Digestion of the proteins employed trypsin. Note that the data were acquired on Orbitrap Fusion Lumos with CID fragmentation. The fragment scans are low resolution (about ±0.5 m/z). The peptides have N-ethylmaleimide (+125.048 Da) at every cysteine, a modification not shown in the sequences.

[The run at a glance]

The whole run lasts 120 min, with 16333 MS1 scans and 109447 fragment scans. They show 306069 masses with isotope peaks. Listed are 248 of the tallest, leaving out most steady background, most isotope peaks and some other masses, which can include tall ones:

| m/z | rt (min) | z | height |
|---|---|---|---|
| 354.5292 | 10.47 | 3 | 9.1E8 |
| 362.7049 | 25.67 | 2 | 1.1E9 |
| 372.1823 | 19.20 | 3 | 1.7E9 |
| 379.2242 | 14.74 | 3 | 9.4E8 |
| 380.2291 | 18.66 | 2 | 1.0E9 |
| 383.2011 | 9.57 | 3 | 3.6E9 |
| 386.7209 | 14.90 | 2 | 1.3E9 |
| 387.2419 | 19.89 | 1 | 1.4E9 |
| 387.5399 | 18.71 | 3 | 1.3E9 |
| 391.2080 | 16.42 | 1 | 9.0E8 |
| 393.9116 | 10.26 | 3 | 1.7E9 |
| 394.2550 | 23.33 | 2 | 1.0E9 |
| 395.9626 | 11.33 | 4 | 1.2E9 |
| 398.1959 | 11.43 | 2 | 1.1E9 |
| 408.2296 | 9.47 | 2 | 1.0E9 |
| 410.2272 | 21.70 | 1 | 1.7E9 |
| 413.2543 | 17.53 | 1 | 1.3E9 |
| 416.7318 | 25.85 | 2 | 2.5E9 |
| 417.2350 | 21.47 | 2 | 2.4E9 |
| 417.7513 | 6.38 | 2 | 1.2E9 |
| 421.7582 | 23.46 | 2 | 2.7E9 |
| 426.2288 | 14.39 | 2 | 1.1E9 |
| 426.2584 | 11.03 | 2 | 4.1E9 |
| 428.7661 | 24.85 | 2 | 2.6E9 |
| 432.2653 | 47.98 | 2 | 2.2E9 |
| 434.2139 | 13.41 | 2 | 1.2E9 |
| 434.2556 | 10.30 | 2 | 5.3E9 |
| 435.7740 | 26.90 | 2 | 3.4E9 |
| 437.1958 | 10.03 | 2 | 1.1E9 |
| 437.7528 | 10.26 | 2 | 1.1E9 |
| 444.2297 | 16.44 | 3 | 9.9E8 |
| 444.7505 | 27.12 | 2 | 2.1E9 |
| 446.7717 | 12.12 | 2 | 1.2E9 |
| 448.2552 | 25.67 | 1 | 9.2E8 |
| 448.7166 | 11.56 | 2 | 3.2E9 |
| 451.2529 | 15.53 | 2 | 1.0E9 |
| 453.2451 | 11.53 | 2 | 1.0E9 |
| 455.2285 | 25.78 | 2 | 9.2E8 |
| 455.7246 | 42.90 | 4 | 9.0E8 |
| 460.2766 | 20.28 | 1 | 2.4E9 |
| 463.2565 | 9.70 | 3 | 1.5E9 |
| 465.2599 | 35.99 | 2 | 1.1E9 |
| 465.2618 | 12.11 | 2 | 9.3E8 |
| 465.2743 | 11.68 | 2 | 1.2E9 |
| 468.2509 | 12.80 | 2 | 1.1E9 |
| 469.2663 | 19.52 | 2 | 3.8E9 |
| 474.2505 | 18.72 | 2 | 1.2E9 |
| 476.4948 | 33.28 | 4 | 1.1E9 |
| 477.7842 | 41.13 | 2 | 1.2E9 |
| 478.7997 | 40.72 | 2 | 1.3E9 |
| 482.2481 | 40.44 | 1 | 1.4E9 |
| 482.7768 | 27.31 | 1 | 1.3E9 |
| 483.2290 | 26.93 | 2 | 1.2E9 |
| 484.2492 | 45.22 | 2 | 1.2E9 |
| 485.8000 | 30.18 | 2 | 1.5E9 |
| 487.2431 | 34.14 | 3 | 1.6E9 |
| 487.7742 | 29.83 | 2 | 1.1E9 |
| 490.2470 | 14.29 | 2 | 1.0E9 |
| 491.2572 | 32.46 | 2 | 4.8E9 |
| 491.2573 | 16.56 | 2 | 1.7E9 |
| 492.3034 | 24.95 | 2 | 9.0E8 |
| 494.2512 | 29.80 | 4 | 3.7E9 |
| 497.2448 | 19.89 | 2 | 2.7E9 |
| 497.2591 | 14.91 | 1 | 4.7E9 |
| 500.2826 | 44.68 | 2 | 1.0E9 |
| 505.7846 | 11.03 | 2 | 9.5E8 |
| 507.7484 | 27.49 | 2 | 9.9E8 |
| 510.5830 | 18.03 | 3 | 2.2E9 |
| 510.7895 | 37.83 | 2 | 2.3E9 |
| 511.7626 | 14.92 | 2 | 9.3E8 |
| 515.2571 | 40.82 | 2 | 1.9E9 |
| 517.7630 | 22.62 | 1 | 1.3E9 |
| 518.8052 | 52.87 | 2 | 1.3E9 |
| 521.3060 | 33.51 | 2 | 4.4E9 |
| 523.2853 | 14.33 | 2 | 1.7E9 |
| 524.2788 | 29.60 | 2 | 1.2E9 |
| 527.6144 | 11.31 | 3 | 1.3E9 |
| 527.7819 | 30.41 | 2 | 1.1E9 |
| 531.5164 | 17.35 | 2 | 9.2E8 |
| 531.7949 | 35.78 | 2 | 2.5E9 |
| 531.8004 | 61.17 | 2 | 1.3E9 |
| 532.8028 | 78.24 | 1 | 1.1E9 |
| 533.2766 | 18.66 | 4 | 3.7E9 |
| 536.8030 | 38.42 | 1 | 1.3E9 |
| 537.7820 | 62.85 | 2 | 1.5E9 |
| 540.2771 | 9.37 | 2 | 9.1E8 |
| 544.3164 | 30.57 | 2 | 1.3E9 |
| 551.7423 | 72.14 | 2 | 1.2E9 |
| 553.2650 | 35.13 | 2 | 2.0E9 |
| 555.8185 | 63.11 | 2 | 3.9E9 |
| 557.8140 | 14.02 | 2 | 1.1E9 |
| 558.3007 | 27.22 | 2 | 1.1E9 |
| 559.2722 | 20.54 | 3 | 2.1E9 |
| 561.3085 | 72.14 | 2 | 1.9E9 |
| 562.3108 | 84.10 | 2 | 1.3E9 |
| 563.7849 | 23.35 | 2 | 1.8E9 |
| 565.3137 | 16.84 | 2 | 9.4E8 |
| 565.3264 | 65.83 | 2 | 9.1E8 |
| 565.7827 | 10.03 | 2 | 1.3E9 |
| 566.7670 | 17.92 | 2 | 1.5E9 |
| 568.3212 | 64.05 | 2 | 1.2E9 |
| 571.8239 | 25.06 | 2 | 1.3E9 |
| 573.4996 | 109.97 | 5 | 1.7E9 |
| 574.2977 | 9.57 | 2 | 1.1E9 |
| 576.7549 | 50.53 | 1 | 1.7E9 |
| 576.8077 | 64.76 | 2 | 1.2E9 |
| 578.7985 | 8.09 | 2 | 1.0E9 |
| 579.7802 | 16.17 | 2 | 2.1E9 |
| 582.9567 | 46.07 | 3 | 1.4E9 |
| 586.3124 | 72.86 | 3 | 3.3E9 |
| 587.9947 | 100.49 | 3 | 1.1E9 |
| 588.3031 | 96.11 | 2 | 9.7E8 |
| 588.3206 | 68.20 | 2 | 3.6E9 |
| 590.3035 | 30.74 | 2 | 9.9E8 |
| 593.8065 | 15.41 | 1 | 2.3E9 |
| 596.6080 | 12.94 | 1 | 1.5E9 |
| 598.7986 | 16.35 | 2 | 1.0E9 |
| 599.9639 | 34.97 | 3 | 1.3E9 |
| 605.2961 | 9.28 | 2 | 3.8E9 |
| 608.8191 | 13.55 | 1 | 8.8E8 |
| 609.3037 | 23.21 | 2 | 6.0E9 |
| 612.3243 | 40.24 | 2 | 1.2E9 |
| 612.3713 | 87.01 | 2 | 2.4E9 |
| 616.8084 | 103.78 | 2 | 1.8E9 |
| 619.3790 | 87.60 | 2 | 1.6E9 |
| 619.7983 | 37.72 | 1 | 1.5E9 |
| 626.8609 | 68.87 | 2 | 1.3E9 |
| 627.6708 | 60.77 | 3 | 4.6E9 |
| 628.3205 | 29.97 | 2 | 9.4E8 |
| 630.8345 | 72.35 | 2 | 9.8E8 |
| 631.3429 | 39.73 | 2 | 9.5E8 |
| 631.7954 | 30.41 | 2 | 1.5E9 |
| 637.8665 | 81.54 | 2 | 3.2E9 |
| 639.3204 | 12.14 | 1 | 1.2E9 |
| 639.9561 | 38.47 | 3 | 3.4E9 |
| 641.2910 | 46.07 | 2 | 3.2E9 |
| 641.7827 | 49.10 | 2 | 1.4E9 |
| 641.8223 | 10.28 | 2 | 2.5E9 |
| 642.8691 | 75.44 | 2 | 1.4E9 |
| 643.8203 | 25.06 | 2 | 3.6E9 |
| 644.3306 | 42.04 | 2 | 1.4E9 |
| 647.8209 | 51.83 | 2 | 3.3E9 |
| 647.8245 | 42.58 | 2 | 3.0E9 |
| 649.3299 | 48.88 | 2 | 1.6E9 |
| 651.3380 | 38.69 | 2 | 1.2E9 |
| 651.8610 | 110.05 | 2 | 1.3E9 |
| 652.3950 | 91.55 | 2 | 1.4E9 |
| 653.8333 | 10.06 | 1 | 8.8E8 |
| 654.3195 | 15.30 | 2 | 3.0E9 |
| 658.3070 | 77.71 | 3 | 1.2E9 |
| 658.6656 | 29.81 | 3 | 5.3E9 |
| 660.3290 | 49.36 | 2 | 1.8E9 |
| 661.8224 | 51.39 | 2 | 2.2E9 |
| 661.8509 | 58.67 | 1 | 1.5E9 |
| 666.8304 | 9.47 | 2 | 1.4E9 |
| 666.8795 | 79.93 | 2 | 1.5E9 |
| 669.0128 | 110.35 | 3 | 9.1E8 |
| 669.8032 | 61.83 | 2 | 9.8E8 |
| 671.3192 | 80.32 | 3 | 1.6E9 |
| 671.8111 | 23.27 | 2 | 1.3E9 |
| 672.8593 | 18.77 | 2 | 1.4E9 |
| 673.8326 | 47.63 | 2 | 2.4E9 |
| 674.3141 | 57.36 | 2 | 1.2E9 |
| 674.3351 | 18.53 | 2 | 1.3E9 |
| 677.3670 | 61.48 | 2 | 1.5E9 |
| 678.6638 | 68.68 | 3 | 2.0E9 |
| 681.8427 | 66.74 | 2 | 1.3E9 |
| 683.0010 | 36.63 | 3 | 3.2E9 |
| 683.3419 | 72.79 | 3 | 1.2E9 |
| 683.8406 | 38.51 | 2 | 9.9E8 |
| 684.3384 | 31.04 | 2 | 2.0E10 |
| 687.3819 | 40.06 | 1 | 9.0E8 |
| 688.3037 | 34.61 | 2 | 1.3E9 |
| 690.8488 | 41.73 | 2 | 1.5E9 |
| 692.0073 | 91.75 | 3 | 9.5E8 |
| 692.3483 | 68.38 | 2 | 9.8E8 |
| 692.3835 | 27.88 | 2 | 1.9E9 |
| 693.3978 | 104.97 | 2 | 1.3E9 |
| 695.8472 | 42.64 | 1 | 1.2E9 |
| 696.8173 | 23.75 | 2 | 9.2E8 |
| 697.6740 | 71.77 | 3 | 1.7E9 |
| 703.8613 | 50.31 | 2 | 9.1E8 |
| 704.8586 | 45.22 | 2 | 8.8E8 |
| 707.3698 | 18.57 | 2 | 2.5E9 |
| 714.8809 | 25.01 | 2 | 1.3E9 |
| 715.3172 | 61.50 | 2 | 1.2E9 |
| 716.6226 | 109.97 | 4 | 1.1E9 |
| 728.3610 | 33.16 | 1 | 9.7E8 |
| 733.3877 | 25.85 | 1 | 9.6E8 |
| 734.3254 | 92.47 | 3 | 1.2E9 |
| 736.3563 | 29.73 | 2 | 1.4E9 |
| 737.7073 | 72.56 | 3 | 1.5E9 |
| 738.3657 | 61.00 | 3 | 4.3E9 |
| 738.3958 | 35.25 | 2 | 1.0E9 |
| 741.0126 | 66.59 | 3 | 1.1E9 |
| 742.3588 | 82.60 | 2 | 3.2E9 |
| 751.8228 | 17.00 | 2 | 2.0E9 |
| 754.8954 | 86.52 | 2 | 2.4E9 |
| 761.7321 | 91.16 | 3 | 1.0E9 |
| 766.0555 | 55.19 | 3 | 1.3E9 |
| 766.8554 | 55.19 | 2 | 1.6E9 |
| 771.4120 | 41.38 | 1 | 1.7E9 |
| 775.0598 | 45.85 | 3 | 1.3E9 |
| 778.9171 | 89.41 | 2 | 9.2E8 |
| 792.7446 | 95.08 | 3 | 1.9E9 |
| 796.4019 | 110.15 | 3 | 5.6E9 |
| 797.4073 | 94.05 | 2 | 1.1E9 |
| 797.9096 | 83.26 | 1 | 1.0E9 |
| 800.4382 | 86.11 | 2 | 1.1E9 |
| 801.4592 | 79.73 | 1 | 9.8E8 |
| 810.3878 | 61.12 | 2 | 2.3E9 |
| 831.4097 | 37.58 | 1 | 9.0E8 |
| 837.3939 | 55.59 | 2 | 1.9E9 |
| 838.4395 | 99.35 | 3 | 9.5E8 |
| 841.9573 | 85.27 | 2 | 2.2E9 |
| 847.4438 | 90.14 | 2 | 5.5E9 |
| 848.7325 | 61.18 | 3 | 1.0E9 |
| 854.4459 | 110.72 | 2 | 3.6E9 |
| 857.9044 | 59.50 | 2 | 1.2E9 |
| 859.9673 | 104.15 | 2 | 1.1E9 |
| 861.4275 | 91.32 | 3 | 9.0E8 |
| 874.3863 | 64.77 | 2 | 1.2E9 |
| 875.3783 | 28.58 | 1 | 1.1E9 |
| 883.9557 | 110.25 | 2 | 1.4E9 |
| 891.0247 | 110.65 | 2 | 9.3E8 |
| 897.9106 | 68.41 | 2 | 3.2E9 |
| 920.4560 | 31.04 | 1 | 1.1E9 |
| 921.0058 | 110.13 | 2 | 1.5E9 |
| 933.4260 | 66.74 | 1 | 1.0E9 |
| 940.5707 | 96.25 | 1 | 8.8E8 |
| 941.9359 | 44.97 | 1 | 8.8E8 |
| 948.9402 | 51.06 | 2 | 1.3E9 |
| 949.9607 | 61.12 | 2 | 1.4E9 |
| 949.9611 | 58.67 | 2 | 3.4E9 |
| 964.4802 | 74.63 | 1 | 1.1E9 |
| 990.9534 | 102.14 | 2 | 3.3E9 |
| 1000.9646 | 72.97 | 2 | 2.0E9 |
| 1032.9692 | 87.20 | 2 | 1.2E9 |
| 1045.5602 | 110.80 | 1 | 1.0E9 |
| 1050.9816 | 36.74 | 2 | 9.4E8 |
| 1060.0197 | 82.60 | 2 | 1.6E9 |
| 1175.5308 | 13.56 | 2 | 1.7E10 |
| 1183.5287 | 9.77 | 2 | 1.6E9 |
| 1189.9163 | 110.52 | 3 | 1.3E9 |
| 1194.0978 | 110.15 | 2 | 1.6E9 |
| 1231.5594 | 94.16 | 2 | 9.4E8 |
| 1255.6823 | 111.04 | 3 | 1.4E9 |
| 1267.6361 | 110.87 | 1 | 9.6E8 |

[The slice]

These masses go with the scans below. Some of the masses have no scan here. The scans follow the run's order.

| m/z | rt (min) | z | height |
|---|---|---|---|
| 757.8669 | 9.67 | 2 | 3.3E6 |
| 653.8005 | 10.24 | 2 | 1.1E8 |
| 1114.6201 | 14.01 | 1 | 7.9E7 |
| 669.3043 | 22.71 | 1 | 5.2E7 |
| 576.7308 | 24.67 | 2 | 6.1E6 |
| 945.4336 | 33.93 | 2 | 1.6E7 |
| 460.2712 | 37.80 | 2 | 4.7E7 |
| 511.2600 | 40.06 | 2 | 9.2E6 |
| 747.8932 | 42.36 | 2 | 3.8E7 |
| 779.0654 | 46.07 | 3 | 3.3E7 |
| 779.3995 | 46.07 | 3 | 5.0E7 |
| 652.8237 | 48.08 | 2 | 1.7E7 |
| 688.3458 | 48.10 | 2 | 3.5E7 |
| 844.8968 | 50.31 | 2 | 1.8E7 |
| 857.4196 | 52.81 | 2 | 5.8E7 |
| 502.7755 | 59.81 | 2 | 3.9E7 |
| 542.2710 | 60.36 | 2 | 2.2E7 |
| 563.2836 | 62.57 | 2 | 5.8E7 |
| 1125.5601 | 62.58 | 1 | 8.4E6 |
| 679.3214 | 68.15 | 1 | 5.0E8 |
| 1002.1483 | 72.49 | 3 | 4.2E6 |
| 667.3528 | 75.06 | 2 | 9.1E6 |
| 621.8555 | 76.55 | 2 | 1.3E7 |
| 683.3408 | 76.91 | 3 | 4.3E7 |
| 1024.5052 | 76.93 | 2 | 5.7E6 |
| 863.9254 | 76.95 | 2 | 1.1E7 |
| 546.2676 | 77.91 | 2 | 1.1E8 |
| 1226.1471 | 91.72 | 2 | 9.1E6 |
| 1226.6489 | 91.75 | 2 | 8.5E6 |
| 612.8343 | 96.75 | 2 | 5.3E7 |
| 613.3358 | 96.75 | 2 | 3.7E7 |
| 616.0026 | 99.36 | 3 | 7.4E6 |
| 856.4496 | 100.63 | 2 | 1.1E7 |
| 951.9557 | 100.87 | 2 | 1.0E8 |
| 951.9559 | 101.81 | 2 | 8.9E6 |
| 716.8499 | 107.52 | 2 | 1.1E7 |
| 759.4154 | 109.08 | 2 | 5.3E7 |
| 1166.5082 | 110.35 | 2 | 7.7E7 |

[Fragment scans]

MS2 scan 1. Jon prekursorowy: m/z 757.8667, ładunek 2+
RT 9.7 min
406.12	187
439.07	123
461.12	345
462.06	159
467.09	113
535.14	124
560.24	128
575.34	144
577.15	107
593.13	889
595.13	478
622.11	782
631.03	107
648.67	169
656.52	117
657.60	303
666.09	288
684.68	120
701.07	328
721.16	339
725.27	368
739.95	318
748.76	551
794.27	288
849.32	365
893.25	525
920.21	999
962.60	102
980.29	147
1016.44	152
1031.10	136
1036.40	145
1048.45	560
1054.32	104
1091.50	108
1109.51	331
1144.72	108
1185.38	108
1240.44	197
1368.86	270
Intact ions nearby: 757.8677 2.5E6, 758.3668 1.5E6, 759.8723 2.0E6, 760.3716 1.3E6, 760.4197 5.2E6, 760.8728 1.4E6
Annotated peaks: y3 +MQK 406.12, y4 +E 535.14, y5 +S 622.11, y6 +V 721.16, y7 +Q 849.32, y8 +A 920.21, y8++ 461.12, y9 +Q 1048.45, y10 +H 1185.38, y10++ 593.13, y11++ +E 657.60, y12++ +S 701.07, b4 467.09, b5 +Q 595.13, b6 +A 666.09, b7 +Q 794.27, b8 +V 893.25, b9 +S 980.29, b10 +E 1109.51, b11 +M 1240.44, b12++ +Q 684.68, b5-H2O 577.15, b10-H2O 1091.50, a4 439.07, precursor-H2O++ 748.76
Top hit: LSEHQAQVSEMQK
Estimated probability: 99%

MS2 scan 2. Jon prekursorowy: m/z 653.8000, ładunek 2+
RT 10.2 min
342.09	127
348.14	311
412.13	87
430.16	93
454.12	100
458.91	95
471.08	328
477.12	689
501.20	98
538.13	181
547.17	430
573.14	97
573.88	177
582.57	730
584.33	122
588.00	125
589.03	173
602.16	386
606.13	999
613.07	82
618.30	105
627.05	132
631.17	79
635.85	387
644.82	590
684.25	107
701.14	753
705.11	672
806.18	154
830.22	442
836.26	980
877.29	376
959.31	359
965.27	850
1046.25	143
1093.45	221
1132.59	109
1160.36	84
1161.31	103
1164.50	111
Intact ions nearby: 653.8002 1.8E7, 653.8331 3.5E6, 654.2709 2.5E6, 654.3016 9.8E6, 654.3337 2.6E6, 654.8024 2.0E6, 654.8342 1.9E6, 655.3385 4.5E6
Annotated peaks: y3 +SNK 348.14, y4 +E 477.12, y5 +E 606.13, y6 +V 705.11, y7 +M 836.26, y8 +E 965.27, y9 +Q 1093.45, y9++ 547.17, y10 +A 1164.50, y10++ 582.57, y11++ +A 618.30, b4 342.09, b5 +E 471.08, b6 +M 602.16, b7 +V 701.14, b8 +E 830.22, b9 +E 959.31, b10 +S 1046.25, b11 +N 1160.36, y5-NH3 589.03, y9-H2O++ 538.13, y10-H2O++ 573.88, b5-NH3 454.12, b7-NH3 684.25, precursor-H2O++ 644.82
Top hit: AAAQEMVEESNK
Estimated probability: 99%

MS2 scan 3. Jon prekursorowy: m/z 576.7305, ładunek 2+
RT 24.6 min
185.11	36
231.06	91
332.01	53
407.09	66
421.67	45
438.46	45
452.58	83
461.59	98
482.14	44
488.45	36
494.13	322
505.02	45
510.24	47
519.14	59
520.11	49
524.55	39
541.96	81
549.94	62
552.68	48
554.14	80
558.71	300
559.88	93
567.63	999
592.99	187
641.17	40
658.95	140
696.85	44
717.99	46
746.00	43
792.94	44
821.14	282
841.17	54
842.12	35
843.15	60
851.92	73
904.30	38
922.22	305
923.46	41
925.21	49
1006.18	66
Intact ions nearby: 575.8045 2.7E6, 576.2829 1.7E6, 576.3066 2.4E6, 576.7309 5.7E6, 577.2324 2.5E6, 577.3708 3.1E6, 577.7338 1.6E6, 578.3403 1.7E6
Annotated peaks: y3 +MEK 407.09, y4 +S 494.13, y5 +V 592.99, y6 +C 821.14, y7 +T 922.22, y7++ 461.59, y8++ +D 519.14, b2 +DD 231.06, b3 +T 332.01, b5 +CV 658.95, b6 +S 746.00, b8 +ME 1006.18, y7-H2O 904.30, y7-H2O++ 452.58, b4-H2O 541.96, b5-H2O 641.17, precursor-H2O++ 567.63
Top hit: DDTCVSMEK
Estimated probability: 99%

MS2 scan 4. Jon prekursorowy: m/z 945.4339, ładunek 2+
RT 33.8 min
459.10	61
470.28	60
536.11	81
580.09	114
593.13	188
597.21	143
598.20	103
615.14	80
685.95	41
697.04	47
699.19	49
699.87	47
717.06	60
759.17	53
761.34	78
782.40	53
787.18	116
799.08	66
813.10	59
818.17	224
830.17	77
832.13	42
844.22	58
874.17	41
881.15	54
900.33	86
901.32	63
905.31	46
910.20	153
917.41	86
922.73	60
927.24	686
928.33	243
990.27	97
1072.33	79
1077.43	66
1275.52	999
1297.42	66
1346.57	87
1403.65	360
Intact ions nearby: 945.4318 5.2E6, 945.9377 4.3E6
Annotated peaks: y4 536.11, y5 +G 593.13, y7 +PA 761.34, y8 +G 818.17, y10 +GD 990.27, y11 +S 1077.43, y13 +PT 1275.52, y14 +A 1346.57, y15 +G 1403.65, y17++ +GI 787.18, y18++ +N 844.22, b7 615.14, b10 +PTS 900.33, b12 +GD 1072.33, b15 +GPA 1297.42, b7-H2O 597.21, a5 459.10, b10 M+1 901.32
Top hit: SDNGIGAPTSGDGPAGPYTR
Estimated probability: 99%

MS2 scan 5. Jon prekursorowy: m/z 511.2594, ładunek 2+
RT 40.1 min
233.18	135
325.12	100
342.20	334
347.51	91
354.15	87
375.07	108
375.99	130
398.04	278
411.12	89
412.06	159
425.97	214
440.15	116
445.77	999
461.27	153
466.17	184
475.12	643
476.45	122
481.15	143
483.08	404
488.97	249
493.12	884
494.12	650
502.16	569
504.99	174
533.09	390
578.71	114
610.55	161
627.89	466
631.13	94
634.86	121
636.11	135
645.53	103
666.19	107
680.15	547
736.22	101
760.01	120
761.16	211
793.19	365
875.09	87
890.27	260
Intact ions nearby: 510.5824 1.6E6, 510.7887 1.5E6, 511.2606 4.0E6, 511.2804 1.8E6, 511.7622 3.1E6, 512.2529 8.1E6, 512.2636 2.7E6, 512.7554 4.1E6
Annotated peaks: y3 +AER 375.07, y5 +SA 533.09, y6 +F 680.15, y7 +L 793.19, y8 +P 890.27, b3 +MPL 342.20, b4 +F 488.97, y8++ or y4 445.77, precursor-H2O++ 502.16
Top hit: MPLFSAAER
Estimated probability: 90%

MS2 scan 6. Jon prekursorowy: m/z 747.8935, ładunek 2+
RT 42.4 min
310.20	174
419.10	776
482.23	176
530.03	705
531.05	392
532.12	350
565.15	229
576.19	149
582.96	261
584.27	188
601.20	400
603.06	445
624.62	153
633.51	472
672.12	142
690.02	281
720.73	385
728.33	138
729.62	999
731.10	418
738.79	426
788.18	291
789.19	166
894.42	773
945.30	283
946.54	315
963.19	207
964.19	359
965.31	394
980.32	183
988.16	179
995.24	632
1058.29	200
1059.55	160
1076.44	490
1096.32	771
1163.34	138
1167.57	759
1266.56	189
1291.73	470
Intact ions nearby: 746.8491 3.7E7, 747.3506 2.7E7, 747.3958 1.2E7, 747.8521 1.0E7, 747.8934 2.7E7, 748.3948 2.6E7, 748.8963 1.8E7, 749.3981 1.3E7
Annotated peaks: y5 419.10, y7 +AI 603.06, y8 +Q 731.10, y9 +Y 894.42, y10 +T 995.24, y11 +T 1096.32, y12 +A 1167.57, y13 +V 1266.56, b6 601.20, b9 +YQA 963.19, b10 +I 1076.44, b11 +S 1163.34, b13 +GA 1291.73, b3-H2O 310.20, b5-H2O 482.23, b9-H2O 945.30, b10-H2O 1058.29, b10-NH3 1059.55, y12++ or b6-NH3 584.27, precursor-H2O++ 738.79
Top hit: EVVATTYQAISGAGK
Estimated probability: 99%

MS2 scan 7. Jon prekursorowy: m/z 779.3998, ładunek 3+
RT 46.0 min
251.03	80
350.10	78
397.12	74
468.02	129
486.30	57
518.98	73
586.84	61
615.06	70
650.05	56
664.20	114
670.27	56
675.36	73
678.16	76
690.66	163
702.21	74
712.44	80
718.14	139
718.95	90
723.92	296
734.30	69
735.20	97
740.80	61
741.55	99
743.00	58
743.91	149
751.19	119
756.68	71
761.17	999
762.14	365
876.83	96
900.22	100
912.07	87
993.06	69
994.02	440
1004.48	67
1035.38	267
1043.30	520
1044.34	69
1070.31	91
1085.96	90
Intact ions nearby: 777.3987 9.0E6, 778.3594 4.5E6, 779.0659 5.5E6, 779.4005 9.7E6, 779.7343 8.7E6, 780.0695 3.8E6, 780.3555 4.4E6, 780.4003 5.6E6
Annotated peaks: y13++ 735.20, y16++ +GPE 876.83, y17++ +A 912.07, y19++ +VY 1043.30, y20+++ +H 741.55, b2 +LH 251.03, b3 +V 350.10, b13++ 702.21, b19++ 1035.38, b19+++ 690.66, b20++ +T 1085.96
Top hit: LHVYAGPEHAQQAQKPEALTF with an M+1 precursor
Estimated probability: 85%

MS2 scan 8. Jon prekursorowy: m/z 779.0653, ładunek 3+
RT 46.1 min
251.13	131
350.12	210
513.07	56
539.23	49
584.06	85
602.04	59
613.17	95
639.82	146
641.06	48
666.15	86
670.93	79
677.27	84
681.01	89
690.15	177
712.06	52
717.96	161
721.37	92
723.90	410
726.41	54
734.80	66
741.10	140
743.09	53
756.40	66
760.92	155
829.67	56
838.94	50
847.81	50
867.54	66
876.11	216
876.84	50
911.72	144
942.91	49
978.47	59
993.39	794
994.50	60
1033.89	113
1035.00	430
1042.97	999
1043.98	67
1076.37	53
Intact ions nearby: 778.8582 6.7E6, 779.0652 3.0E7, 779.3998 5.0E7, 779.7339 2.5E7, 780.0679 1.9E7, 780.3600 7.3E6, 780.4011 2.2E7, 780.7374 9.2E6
Annotated peaks: y6 677.27, y13++ 734.80, y15++ +PE 847.81, y16++ +G 876.84, y17++ +A 911.72, y18++ +Y 993.39, y19++ +V 1042.97, b2 +LH 251.13, b3 +V 350.12, b4 +Y 513.07, b17++ 942.91, b18++ +A 978.47, b19++ +L 1035.00, b20+++ +T 723.90, y15-H2O++ 838.94, y19-H2O++ 1033.89, y12++ or b12++ 666.15
Top hit: LHVYAGPEHAQQAQKPEALTF
Estimated probability: 99%

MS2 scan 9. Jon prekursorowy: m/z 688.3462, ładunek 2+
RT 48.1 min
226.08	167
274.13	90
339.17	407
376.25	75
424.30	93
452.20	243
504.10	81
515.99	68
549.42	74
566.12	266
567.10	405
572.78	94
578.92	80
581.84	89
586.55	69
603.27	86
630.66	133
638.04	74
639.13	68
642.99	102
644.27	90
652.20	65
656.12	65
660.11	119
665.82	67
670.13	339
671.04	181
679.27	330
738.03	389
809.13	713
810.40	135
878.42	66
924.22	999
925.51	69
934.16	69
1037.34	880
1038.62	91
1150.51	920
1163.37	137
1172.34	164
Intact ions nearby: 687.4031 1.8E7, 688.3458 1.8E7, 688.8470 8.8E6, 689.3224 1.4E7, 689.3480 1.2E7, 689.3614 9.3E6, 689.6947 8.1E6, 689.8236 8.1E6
Annotated peaks: y2 +VR 274.13, y4 +YE 566.12, y6 +GD 738.03, y7 +A 809.13, y8 +D 924.22, y9 +I 1037.34, y10 +I 1150.51, b2 +PQ 226.08, b3 +I 339.17, b4 +I 452.20, b5 +D 567.10, b6 +A 638.04, b8 +GD 810.40, y11-H2O++ 630.66, a4 424.30, precursor-H2O++ 679.27
Top hit: PQIIDAGDYEVR
Estimated probability: 99%

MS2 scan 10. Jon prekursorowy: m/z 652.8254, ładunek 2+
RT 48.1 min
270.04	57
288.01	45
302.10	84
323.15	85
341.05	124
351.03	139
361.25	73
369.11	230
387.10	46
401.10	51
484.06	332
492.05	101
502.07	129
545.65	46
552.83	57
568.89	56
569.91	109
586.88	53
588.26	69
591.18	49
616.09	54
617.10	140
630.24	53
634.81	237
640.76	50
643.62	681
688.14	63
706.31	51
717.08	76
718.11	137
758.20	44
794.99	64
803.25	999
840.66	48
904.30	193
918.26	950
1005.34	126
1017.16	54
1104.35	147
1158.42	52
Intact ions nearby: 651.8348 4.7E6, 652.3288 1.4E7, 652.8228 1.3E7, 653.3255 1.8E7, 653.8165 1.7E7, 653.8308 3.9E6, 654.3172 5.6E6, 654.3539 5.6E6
Annotated peaks: y3 +TIK 361.25, y4 +M 492.05, y5 +V 591.18, y6 +D 706.31, y7 +P 803.25, y8 +D 918.26, y10 +SV 1104.35, y10++ 552.83, y11++ +A 588.26, b3 +EAS 288.01, b4 +V 387.10, b5 +D 502.07, y6-H2O 688.14, b3-H2O 270.04, b4-H2O 369.11, b5-H2O 484.06, precursor-H2O++ 643.62
Top hit: EASVDPDVMTIK
Estimated probability: 99%

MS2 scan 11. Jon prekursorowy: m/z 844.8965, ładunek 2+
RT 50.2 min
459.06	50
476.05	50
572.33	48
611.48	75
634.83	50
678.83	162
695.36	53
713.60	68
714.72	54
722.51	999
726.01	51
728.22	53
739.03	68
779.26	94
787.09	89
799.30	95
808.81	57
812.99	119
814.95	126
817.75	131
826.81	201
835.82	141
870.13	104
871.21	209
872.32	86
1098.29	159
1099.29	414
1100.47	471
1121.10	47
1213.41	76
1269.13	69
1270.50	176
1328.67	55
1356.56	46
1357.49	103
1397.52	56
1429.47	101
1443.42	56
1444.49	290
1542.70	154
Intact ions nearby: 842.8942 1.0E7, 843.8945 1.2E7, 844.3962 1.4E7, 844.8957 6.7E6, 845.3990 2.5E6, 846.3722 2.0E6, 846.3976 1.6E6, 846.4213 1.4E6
Annotated peaks: y6 726.01, y7 +S 812.99, y8 +G 870.13, y9 +C 1098.29, y11++ +GI 634.83, b5 476.05, b5-NH3 459.06, b7-H2O 799.30
Top hit: MISSGICGSDDHVLK with an M+2 precursor
Estimated probability: 99%

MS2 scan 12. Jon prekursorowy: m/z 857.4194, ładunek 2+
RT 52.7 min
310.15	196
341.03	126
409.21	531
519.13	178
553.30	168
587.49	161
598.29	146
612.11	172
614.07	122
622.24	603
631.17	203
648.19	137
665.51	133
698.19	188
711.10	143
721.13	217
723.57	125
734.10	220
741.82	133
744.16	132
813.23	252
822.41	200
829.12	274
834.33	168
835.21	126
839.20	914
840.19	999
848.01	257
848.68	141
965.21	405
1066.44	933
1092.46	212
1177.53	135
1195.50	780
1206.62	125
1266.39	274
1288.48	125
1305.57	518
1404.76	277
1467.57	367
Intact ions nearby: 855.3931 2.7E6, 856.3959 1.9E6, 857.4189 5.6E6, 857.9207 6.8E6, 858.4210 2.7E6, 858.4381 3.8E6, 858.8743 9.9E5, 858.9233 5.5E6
Annotated peaks: y2 +YK 310.15, y3 +V 409.21, y5 +NV 622.24, y8 +DEV 965.21, y9 +T 1066.44, y10 +E 1195.50, y10++ 598.29, y11 +A 1266.39, y13 +SN 1467.57, b5 519.13, b6 +E 648.19, b10 1092.46, b11 +N 1206.62, b12 +V 1305.57, b13 +V 1404.76, y10-H2O 1177.53, b6-NH3 631.17, b12-NH3 1288.48, y6 or a7 721.13
Top hit: VFSNAETDEVNVVYK
Estimated probability: 99%

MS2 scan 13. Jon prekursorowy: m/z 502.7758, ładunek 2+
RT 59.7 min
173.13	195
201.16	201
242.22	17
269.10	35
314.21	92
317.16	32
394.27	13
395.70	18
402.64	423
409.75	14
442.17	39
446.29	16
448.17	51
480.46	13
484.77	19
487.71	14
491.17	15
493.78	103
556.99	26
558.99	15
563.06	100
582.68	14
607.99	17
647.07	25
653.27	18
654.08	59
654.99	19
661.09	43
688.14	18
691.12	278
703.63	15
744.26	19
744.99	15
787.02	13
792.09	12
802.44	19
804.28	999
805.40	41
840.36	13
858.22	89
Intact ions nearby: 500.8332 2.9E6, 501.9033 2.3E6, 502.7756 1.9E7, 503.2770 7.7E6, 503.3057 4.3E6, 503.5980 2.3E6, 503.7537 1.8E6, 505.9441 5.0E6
Annotated peaks: y3 +GIK 317.16, y4 +M 448.17, y5 +D 563.06, y6 +Q 691.12, y7 +L 804.28, y7++ 402.64, b2 +SI 201.16, b3 +L 314.21, b4 +Q 442.17, b5 +D 556.99, b8 +MGI 858.22, a2 173.13, precursor-H2O++ 493.78, y7 M+1 805.40
Top hit: SILQDMGIK
Estimated probability: 99%

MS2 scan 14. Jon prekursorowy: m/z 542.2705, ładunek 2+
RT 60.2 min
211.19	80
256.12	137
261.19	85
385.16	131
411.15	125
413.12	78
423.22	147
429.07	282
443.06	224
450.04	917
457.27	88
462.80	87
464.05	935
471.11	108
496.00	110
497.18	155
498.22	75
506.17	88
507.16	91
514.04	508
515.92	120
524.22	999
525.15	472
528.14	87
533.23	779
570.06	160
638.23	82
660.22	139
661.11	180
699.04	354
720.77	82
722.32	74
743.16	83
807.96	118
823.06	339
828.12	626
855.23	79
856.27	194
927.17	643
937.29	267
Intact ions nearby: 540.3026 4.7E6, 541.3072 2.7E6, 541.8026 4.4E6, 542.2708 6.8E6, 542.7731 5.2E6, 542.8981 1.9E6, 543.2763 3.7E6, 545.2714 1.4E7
Annotated peaks: y3 +FEK 423.22, y4 +F 570.06, y5 +E 699.04, y6 +E 828.12, y7 +V 927.17, y7++ 464.05, b3 +GVV 256.12, b4 +E 385.16, b5 +E 514.04, b6 +F 661.11, b8 +FE 937.29, b5-H2O 496.00, precursor-H2O++ 533.23
Top hit: GVVEEFFEK
Estimated probability: 99%

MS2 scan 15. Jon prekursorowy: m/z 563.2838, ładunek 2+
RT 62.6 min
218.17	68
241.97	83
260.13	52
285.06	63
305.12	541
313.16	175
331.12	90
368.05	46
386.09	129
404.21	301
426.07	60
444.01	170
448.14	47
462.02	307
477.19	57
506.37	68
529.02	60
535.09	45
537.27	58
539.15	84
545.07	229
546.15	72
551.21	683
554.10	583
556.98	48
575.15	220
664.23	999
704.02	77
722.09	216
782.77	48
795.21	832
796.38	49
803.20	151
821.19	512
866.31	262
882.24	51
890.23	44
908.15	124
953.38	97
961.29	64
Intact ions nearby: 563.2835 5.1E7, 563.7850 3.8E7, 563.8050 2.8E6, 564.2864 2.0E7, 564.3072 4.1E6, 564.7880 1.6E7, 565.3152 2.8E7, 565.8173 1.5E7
Annotated peaks: y2 +AK 218.17, y3 +S 305.12, y4 +V 404.21, y5 +F 551.21, y6 +L 664.23, y7 +M 795.21, y8 +A 866.31, y9 +S 953.38, y9++ 477.19, b3 +N(deam)GS 260.13, b4 +A 331.12, b5 +M 462.02, b6 +L 575.15, b7 +F 722.09, b8 +V 821.19, b9 +S 908.15, y4-H2O 386.09, b3-H2O 241.97, b4-H2O 313.16, b5-H2O 444.01, b6-H2O 556.98, b8-H2O 803.20, b9-H2O 890.23, b10-H2O 961.29, precursor-H2O++ 554.10, y7 M+1 796.38
Top hit: N(deam)GSAMLFVSAK
Estimated probability: 99%

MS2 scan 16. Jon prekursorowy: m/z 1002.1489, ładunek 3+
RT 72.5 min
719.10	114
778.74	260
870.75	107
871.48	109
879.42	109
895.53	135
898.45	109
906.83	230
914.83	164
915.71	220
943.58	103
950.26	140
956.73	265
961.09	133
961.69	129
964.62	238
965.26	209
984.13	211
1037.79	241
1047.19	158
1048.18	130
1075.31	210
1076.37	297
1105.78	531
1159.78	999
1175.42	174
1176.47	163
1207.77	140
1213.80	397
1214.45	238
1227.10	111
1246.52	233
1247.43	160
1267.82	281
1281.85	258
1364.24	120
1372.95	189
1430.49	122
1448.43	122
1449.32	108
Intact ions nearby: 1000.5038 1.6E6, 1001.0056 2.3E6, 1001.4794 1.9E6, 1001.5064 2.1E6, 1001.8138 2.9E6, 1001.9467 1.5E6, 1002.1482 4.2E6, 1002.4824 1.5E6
Annotated peaks: y8 895.53, y15++ 778.74, y18++ +VGD 914.83, y19++ +A 950.26, b9 1105.78, b18++ 961.09, b22-H2O++ 1159.78
Top hit: LKEPEVYMDAVGDDLGSTMGNIISASYK with an M+1 precursor
Estimated probability: 45%

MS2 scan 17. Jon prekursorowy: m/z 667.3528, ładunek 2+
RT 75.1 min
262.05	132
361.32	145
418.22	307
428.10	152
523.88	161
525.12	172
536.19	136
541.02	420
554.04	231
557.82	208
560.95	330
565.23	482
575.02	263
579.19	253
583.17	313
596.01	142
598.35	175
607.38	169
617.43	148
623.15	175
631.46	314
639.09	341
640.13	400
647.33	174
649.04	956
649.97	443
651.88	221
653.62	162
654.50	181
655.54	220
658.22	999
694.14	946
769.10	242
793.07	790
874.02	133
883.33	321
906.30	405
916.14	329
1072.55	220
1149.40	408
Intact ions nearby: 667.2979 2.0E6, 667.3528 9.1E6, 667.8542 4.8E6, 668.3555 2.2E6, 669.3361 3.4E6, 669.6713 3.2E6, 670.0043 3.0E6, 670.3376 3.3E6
Annotated peaks: y2 +DK 262.05, y4 +GV 418.22, y5 +F 565.23, y6 +E 694.14, y7 +V 793.07, y8 +L 906.30, y10 +DQ 1149.40, y10++ 575.02, b4 428.10, b5 +L 541.02, b6 +V 640.13, b7 +E 769.10, b8 +F 916.14, b10 +GV 1072.55, b6-NH3 623.15, precursor-H2O++ 658.22
Top hit: AIDQLVEFGVDK
Estimated probability: 99%

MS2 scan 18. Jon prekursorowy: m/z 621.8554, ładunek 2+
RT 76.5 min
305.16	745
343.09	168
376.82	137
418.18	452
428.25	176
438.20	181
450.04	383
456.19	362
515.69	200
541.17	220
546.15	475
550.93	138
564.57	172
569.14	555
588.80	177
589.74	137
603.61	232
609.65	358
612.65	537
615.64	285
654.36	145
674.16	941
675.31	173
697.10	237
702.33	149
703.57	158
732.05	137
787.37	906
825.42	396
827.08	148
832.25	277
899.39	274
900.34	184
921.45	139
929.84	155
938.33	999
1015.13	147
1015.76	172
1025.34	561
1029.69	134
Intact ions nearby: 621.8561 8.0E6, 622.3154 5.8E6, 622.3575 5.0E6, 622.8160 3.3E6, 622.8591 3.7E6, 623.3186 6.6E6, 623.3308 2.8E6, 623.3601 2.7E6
Annotated peaks: y3 +SAK 305.16, y4 +I 418.18, y5 +Q 546.15, y6 +Q 674.16, y7 +L 787.37, y10++ +IDL 564.57, b4 343.09, b5 +L 456.19, b6 +L 569.14, b7 +Q 697.10, b8 +Q 825.42, b9 +I 938.33, b10 +S 1025.34, b5-H2O 438.20, b9-NH3 921.45, a6 541.17, precursor-H2O++ 612.65, y6 M+1 675.31
Top hit: GGIDLLQQISAK
Estimated probability: 99%

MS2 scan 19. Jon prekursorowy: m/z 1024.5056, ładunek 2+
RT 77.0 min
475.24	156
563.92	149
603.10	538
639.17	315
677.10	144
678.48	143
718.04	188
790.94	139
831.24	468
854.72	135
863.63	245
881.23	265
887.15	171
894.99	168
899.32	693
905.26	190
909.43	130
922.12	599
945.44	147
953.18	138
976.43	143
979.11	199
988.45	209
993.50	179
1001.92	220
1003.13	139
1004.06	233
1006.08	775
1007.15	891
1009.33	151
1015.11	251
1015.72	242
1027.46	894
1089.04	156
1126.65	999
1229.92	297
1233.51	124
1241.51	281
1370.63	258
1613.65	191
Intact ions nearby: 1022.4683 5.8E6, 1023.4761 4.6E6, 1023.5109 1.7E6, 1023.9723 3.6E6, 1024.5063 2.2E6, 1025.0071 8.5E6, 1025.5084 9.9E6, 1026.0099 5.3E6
Annotated peaks: y4 603.10, y5 +D 718.04, y6 +L 831.24, y8 +PV 1027.46, y9 +V 1126.65, y9++ 563.92, y10 +D 1241.51, y11 +E 1370.63, y13 +NE 1613.65, y15++ +YI 945.44, b8 922.12, y8-H2O 1009.33, b8-NH3 905.26
Top hit: TGYINEEDVPVLDNWRK
Estimated probability: 99%

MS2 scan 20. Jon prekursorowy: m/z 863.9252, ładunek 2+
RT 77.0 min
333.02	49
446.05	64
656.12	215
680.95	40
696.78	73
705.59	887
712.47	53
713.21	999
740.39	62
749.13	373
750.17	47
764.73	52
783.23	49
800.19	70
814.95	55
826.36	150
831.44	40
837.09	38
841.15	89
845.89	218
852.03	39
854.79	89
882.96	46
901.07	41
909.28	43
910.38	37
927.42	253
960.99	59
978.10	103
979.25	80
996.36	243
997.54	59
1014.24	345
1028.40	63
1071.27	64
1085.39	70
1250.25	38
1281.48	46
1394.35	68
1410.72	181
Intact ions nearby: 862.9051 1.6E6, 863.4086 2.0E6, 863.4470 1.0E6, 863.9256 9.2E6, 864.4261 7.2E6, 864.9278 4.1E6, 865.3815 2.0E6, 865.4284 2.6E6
Annotated peaks: y3 +ASR 333.02, y4 +L 446.05, y6 +PI 656.12, y7 +G 713.21, y8 +I 826.36, y9 +T 927.42, y10 +T 1028.40, y11 +G 1085.39, y13 +PC 1410.72, y13++ 705.59, y14++ +S 749.13, b7 800.19, b8 +T 901.07, b9 +I 1014.24, b10 +G 1071.27, b12 +PI 1281.48, b13 +L 1394.35, y9-H2O 909.28, y13-H2O++ 696.78, b6-H2O 680.95, b9-H2O 996.36, precursor-H2O++ 854.79, b9-H2O M+1 997.54
Top hit: NDSPCGTTIGPILASR
Estimated probability: 99%

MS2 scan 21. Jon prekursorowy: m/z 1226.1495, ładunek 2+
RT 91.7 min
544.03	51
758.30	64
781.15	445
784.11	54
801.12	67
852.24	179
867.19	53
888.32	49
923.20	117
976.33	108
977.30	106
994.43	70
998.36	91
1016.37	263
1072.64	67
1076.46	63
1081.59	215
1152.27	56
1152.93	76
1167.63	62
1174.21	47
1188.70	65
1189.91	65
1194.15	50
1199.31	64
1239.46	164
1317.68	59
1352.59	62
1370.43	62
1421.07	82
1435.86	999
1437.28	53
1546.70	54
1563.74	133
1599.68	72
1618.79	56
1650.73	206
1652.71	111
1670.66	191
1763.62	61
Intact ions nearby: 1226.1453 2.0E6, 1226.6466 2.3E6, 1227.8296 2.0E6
Annotated peaks: y9 781.15, y10 +A 852.24, y11 +A 923.20, y12 +A 994.43, y13 +S 1081.59, y15 +SA 1239.46, y17 +PV 1435.86, y18 +Q 1563.74, y19 +S 1650.73, b7 801.12, b8 +S 888.32, b9 +Q 1016.37, b13 1370.43, b16 +SAA 1599.68, b17 +A 1670.66, y12-H2O 976.33, y18-NH3 1546.70, b7-NH3 784.11, b9-H2O 998.36, b13-H2O 1352.59, b17-H2O 1652.71
Top hit: QVLESMLSQPVSASAAAPAAGGAIPK
Estimated probability: 90%

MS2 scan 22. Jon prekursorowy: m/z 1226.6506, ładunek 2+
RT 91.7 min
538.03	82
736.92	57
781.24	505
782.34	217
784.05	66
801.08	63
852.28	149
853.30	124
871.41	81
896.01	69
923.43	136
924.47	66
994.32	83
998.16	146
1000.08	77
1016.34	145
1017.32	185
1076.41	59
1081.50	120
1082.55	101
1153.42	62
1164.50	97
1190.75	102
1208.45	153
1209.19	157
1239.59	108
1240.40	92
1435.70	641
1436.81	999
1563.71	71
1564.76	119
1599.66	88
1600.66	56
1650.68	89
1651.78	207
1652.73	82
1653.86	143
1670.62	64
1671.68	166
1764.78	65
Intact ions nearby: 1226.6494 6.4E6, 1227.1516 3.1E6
Annotated peaks: y9 781.24, y10 +A 852.28, y11 +A 923.43, y12 +A 994.32, y13 +S 1081.50, y15 +SA 1239.59, y17 +PV 1435.70, y18 +Q 1563.71, y19 +S 1650.68, b7 801.08, b9 +SQ 1016.34, b16 1599.66, b17 +A 1670.62, b7-NH3 784.05, b8-NH3 871.41, b17-NH3 1653.86, y9 M+1 782.34, y11 M+1 924.47, y13 M+1 1082.55, y15 M+1 1240.40, b16 M+1 1600.66
Top hit: QVLESMLSQPVSASAAAPAAGGAIPK with an M+1 precursor
Estimated probability: 90%

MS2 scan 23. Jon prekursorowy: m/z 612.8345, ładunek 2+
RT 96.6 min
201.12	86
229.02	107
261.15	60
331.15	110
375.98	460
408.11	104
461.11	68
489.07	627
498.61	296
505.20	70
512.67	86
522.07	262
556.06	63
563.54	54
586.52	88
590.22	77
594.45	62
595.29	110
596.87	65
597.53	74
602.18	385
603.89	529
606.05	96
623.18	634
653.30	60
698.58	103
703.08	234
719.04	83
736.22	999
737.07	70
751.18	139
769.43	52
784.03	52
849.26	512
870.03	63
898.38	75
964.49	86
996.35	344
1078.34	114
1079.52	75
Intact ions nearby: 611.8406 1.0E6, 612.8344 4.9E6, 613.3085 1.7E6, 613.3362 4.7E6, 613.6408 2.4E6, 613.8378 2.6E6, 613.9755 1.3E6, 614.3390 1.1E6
Annotated peaks: y2 +NK 261.15, y3 +F 408.11, y4 +N 522.07, y5 +T 623.18, y6 +I 736.22, y7 +I 849.26, y8 +F 996.35, y8++ 498.61, b2 +DL 229.02, b3 +F 375.98, b4 +I 489.07, b5 +I 602.18, b6 +T 703.08, b8 +NF 964.49, b9 +N 1078.34, y4-NH3 505.20, y5-NH3 606.05, a4 461.11, precursor-H2O++ 603.89, y6 M+1 737.07, b9 M+1 1079.52
Top hit: DLFIITNFNK
Estimated probability: 99%

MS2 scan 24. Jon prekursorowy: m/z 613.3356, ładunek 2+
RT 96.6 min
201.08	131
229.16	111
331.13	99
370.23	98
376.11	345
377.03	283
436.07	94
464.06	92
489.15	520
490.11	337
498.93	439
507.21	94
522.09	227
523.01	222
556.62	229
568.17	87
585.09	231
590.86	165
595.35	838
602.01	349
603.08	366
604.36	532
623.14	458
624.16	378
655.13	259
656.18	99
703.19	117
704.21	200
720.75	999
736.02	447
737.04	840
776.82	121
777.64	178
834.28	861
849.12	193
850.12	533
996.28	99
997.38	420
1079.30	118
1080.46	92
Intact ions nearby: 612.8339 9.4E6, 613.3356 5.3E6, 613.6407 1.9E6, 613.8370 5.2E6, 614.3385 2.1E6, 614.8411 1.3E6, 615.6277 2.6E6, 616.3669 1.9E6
Annotated peaks: y4 522.09, y5 +T 623.14, y6 +I 736.02, y7 +I 849.12, y8 +F 996.28, y8++ 498.93, b2 +DL 229.16, b3 +F 376.11, b4 +I 489.15, b5 +I 602.01, b6 +T 703.19, a2 201.08
Top hit: DLFIITNFNK with an M+1 precursor
Estimated probability: 99%

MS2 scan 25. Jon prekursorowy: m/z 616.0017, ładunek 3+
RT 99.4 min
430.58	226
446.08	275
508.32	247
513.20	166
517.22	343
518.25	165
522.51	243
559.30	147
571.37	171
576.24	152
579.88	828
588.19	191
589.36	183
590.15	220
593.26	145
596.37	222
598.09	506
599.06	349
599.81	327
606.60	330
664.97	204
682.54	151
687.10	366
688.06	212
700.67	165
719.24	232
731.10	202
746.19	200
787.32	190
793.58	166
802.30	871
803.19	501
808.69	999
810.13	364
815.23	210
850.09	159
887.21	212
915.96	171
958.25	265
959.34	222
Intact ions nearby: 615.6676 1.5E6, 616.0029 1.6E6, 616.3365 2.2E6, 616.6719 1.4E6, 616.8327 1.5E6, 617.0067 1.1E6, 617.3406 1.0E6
Annotated peaks: y3 +WLK 446.08, y4 +A 517.22, y6 +GL 687.10, y7 +D 802.30, y9 +GV 958.25, y14++ 731.10, y16++ +PG 808.69, b6 588.19, b9 +EGI 887.21, b11++ +GV 522.51, b12++ +D 579.88, b14++ +GL 664.97, b15++ +A 700.67, b16++ +W 793.58, b17++ +L 850.09, b11-H2O++ 513.20, y6 M+1 688.06, y7 M+1 803.19
Top hit: TKPGGFEGIGVDGLAWLK with an M+1 precursor
Estimated probability: 99%

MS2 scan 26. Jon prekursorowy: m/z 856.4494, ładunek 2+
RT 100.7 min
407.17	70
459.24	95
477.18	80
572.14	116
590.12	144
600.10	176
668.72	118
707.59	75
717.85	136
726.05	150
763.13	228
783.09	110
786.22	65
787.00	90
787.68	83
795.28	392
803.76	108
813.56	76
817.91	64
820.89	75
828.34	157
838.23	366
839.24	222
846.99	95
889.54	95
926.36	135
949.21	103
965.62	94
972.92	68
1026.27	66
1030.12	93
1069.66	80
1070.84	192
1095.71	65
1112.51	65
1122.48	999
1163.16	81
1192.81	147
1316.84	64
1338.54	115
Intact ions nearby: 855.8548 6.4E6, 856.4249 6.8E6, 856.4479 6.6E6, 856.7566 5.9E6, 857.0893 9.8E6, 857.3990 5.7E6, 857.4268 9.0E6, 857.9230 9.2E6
Annotated peaks: y5 600.10, y6 +Y 763.13, y7 +Y 926.36, y9 +PV 1122.48, y11 +SE 1338.54, y13++ +LL 783.09, b5 590.12, b7 +PV 786.22, b8 +Y 949.21, b9 +Y 1112.51, b5-H2O 572.14
Top hit: FLLSEPVYYPLDQK
Estimated probability: 99%

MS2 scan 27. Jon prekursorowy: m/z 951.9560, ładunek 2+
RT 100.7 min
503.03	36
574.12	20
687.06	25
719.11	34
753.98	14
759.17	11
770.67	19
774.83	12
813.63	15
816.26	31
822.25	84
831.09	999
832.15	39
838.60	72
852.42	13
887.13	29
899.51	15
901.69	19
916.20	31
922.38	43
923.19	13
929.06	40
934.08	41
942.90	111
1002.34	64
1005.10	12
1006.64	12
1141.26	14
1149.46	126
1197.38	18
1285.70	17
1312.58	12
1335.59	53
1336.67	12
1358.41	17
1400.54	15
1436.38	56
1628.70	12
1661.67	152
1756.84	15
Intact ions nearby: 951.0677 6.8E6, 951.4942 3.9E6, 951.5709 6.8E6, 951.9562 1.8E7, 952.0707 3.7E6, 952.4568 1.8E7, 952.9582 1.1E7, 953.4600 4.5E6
Annotated peaks: y3 +CQK 503.03, y4 +A 574.12, y5 +L 687.06, y6 +E 816.26, y7 +A 887.13, y8 +D 1002.34, y9 +F 1149.46, y10 +W 1335.59, y11 +T 1436.38, y11++ 719.11, y13 +PQ 1661.67, y13++ 831.09, b12 1400.54, b13 +C 1628.70, y13-H2O++ 822.25, precursor-H2O++ 942.90, y10 M+1 1336.67
Top hit: QIPQTWFDAELACQK
Estimated probability: 99%

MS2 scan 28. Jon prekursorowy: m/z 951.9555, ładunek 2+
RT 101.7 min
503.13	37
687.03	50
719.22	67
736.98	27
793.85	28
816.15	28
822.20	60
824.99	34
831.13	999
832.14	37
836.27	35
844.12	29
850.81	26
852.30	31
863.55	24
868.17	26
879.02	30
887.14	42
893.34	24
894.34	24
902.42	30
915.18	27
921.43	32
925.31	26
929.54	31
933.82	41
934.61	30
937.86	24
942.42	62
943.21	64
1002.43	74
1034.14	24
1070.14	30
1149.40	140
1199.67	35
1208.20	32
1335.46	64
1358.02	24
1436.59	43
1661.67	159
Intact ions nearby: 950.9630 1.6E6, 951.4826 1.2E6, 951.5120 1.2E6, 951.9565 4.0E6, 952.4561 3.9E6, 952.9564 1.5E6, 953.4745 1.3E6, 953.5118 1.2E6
Same precursor as scan 27. Recurring here: that scan's y3, y6, y8, y9, y10, y11, y13 and y13++.
Annotated peaks: y3 +CQK 503.13, y6 +ELA 816.15, y8 +DA 1002.43, y9 +F 1149.40, y10 +W 1335.46, y11 +T 1436.59, y13 +PQ 1661.67, y13++ 831.13
Top hit: QIPQTWFDAELACQK
Estimated probability: 99%

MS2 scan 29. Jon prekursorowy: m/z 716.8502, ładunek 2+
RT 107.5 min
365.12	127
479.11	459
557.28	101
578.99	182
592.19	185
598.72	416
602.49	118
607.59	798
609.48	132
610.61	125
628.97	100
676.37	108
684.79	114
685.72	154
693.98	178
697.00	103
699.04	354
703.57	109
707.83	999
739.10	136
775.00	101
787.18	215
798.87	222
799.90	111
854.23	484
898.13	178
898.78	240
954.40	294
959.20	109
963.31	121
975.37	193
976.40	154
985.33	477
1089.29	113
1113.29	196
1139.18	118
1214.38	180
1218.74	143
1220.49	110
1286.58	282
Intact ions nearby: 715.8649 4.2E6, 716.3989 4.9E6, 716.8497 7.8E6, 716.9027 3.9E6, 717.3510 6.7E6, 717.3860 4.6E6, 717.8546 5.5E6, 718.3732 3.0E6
Annotated peaks: y3 +AFK 365.12, y4 +N 479.11, y5 +L 592.19, y6 +F 739.10, y7 +D 854.23, y8 +M 985.33, y9 +Q 1113.29, y9++ 557.28, y10 +T 1214.38, y10++ 607.59, b5 578.99, b6 +D 693.98, b8 +FL 954.40, b10 +NA 1139.18, b11 +F 1286.58, y10-H2O++ 598.72, precursor-H2O++ 707.83
Top hit: AFTQMDFLNAFK
Estimated probability: 99%

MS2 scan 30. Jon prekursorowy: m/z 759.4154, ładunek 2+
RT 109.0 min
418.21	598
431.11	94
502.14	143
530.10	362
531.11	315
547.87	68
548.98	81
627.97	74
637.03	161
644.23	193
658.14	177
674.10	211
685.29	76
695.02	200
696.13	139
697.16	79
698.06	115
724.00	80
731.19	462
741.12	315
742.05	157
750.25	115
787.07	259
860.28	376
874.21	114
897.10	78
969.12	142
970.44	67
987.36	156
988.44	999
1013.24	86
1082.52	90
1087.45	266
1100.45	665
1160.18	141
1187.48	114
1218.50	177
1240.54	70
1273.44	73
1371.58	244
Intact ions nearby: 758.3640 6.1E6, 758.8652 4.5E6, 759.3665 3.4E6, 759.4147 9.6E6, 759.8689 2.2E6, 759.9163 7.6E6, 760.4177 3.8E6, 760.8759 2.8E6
Annotated peaks: y4 418.21, y6 +LI 644.23, y7 +S 731.19, y8 +E 860.28, y9 +Q 988.44, y10 +V 1087.45, y11 +M 1218.50, y12++ +E 674.10, b4 431.11, b5 +V 530.10, b6 +Q 658.14, b7 +E 787.07, b8 +S 874.21, b9 +L 987.36, b10 +I 1100.45, b11 +S 1187.48, b13 +AL 1371.58, y9-H2O 970.44, b12-H2O 1240.54, a5 502.14, precursor-H2O++ 750.25
Top hit: GLEMVQESLISALK
Estimated probability: 99%

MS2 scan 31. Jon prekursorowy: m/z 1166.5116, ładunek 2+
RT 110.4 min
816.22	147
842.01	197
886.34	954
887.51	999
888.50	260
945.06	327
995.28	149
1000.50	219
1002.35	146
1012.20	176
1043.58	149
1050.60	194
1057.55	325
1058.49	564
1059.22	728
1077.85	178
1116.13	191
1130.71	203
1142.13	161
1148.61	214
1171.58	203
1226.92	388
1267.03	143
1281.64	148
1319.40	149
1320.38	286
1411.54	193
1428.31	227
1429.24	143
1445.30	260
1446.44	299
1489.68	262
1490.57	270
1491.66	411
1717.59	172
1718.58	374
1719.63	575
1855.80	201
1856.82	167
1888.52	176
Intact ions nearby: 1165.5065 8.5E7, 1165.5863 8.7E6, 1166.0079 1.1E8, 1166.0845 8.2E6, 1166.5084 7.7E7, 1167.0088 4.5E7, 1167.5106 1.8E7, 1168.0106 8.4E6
Annotated peaks: none made
Top hit: unassigned

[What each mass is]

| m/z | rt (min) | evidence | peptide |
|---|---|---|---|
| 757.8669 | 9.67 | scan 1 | LSEHQAQVSEMQK |
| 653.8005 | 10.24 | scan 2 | AAAQEMVEESNK |
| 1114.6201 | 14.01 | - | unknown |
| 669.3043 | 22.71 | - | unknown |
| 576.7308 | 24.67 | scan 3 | DDTCVSMEK |
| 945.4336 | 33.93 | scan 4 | SDNGIGAPTSGDGPAGPYTR |
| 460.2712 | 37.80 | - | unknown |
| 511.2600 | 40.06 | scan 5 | MPLFSAAER |
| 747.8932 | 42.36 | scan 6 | EVVATTYQAISGAGK |
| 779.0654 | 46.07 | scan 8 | LHVYAGPEHAQQAQKPEALTF |
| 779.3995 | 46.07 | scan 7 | LHVYAGPEHAQQAQKPEALTF with an M+1 precursor |
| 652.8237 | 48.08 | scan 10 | EASVDPDVMTIK |
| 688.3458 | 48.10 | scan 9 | PQIIDAGDYEVR |
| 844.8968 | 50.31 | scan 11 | MISSGICGSDDHVLK with an M+2 precursor |
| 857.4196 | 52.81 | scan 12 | VFSNAETDEVNVVYK |
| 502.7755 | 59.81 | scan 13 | SILQDMGIK |
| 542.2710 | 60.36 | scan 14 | GVVEEFFEK |
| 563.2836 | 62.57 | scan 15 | N(deam)GSAMLFVSAK |
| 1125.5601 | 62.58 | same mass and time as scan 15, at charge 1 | N(deam)GSAMLFVSAK |
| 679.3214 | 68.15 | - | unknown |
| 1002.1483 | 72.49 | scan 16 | LKEPEVYMDAVGDDLGSTMGNIISASYK with an M+1 precursor (only a guess) |
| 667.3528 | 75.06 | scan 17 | AIDQLVEFGVDK |
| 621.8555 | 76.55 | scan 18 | GGIDLLQQISAK |
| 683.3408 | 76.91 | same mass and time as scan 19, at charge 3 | TGYINEEDVPVLDNWRK |
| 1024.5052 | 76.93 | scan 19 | TGYINEEDVPVLDNWRK |
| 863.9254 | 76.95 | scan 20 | NDSPCGTTIGPILASR |
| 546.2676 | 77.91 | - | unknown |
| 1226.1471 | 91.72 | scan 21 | QVLESMLSQPVSASAAAPAAGGAIPK |
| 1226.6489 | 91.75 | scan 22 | QVLESMLSQPVSASAAAPAAGGAIPK with an M+1 precursor |
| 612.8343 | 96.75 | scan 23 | DLFIITNFNK |
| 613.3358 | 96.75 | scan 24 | DLFIITNFNK with an M+1 precursor |
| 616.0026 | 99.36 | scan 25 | TKPGGFEGIGVDGLAWLK with an M+1 precursor |
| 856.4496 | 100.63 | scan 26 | FLLSEPVYYPLDQK |
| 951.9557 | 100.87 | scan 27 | QIPQTWFDAELACQK |
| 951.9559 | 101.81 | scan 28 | QIPQTWFDAELACQK |
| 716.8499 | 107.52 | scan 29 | AFTQMDFLNAFK |
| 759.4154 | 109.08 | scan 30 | GLEMVQESLISALK |
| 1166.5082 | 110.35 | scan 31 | unknown |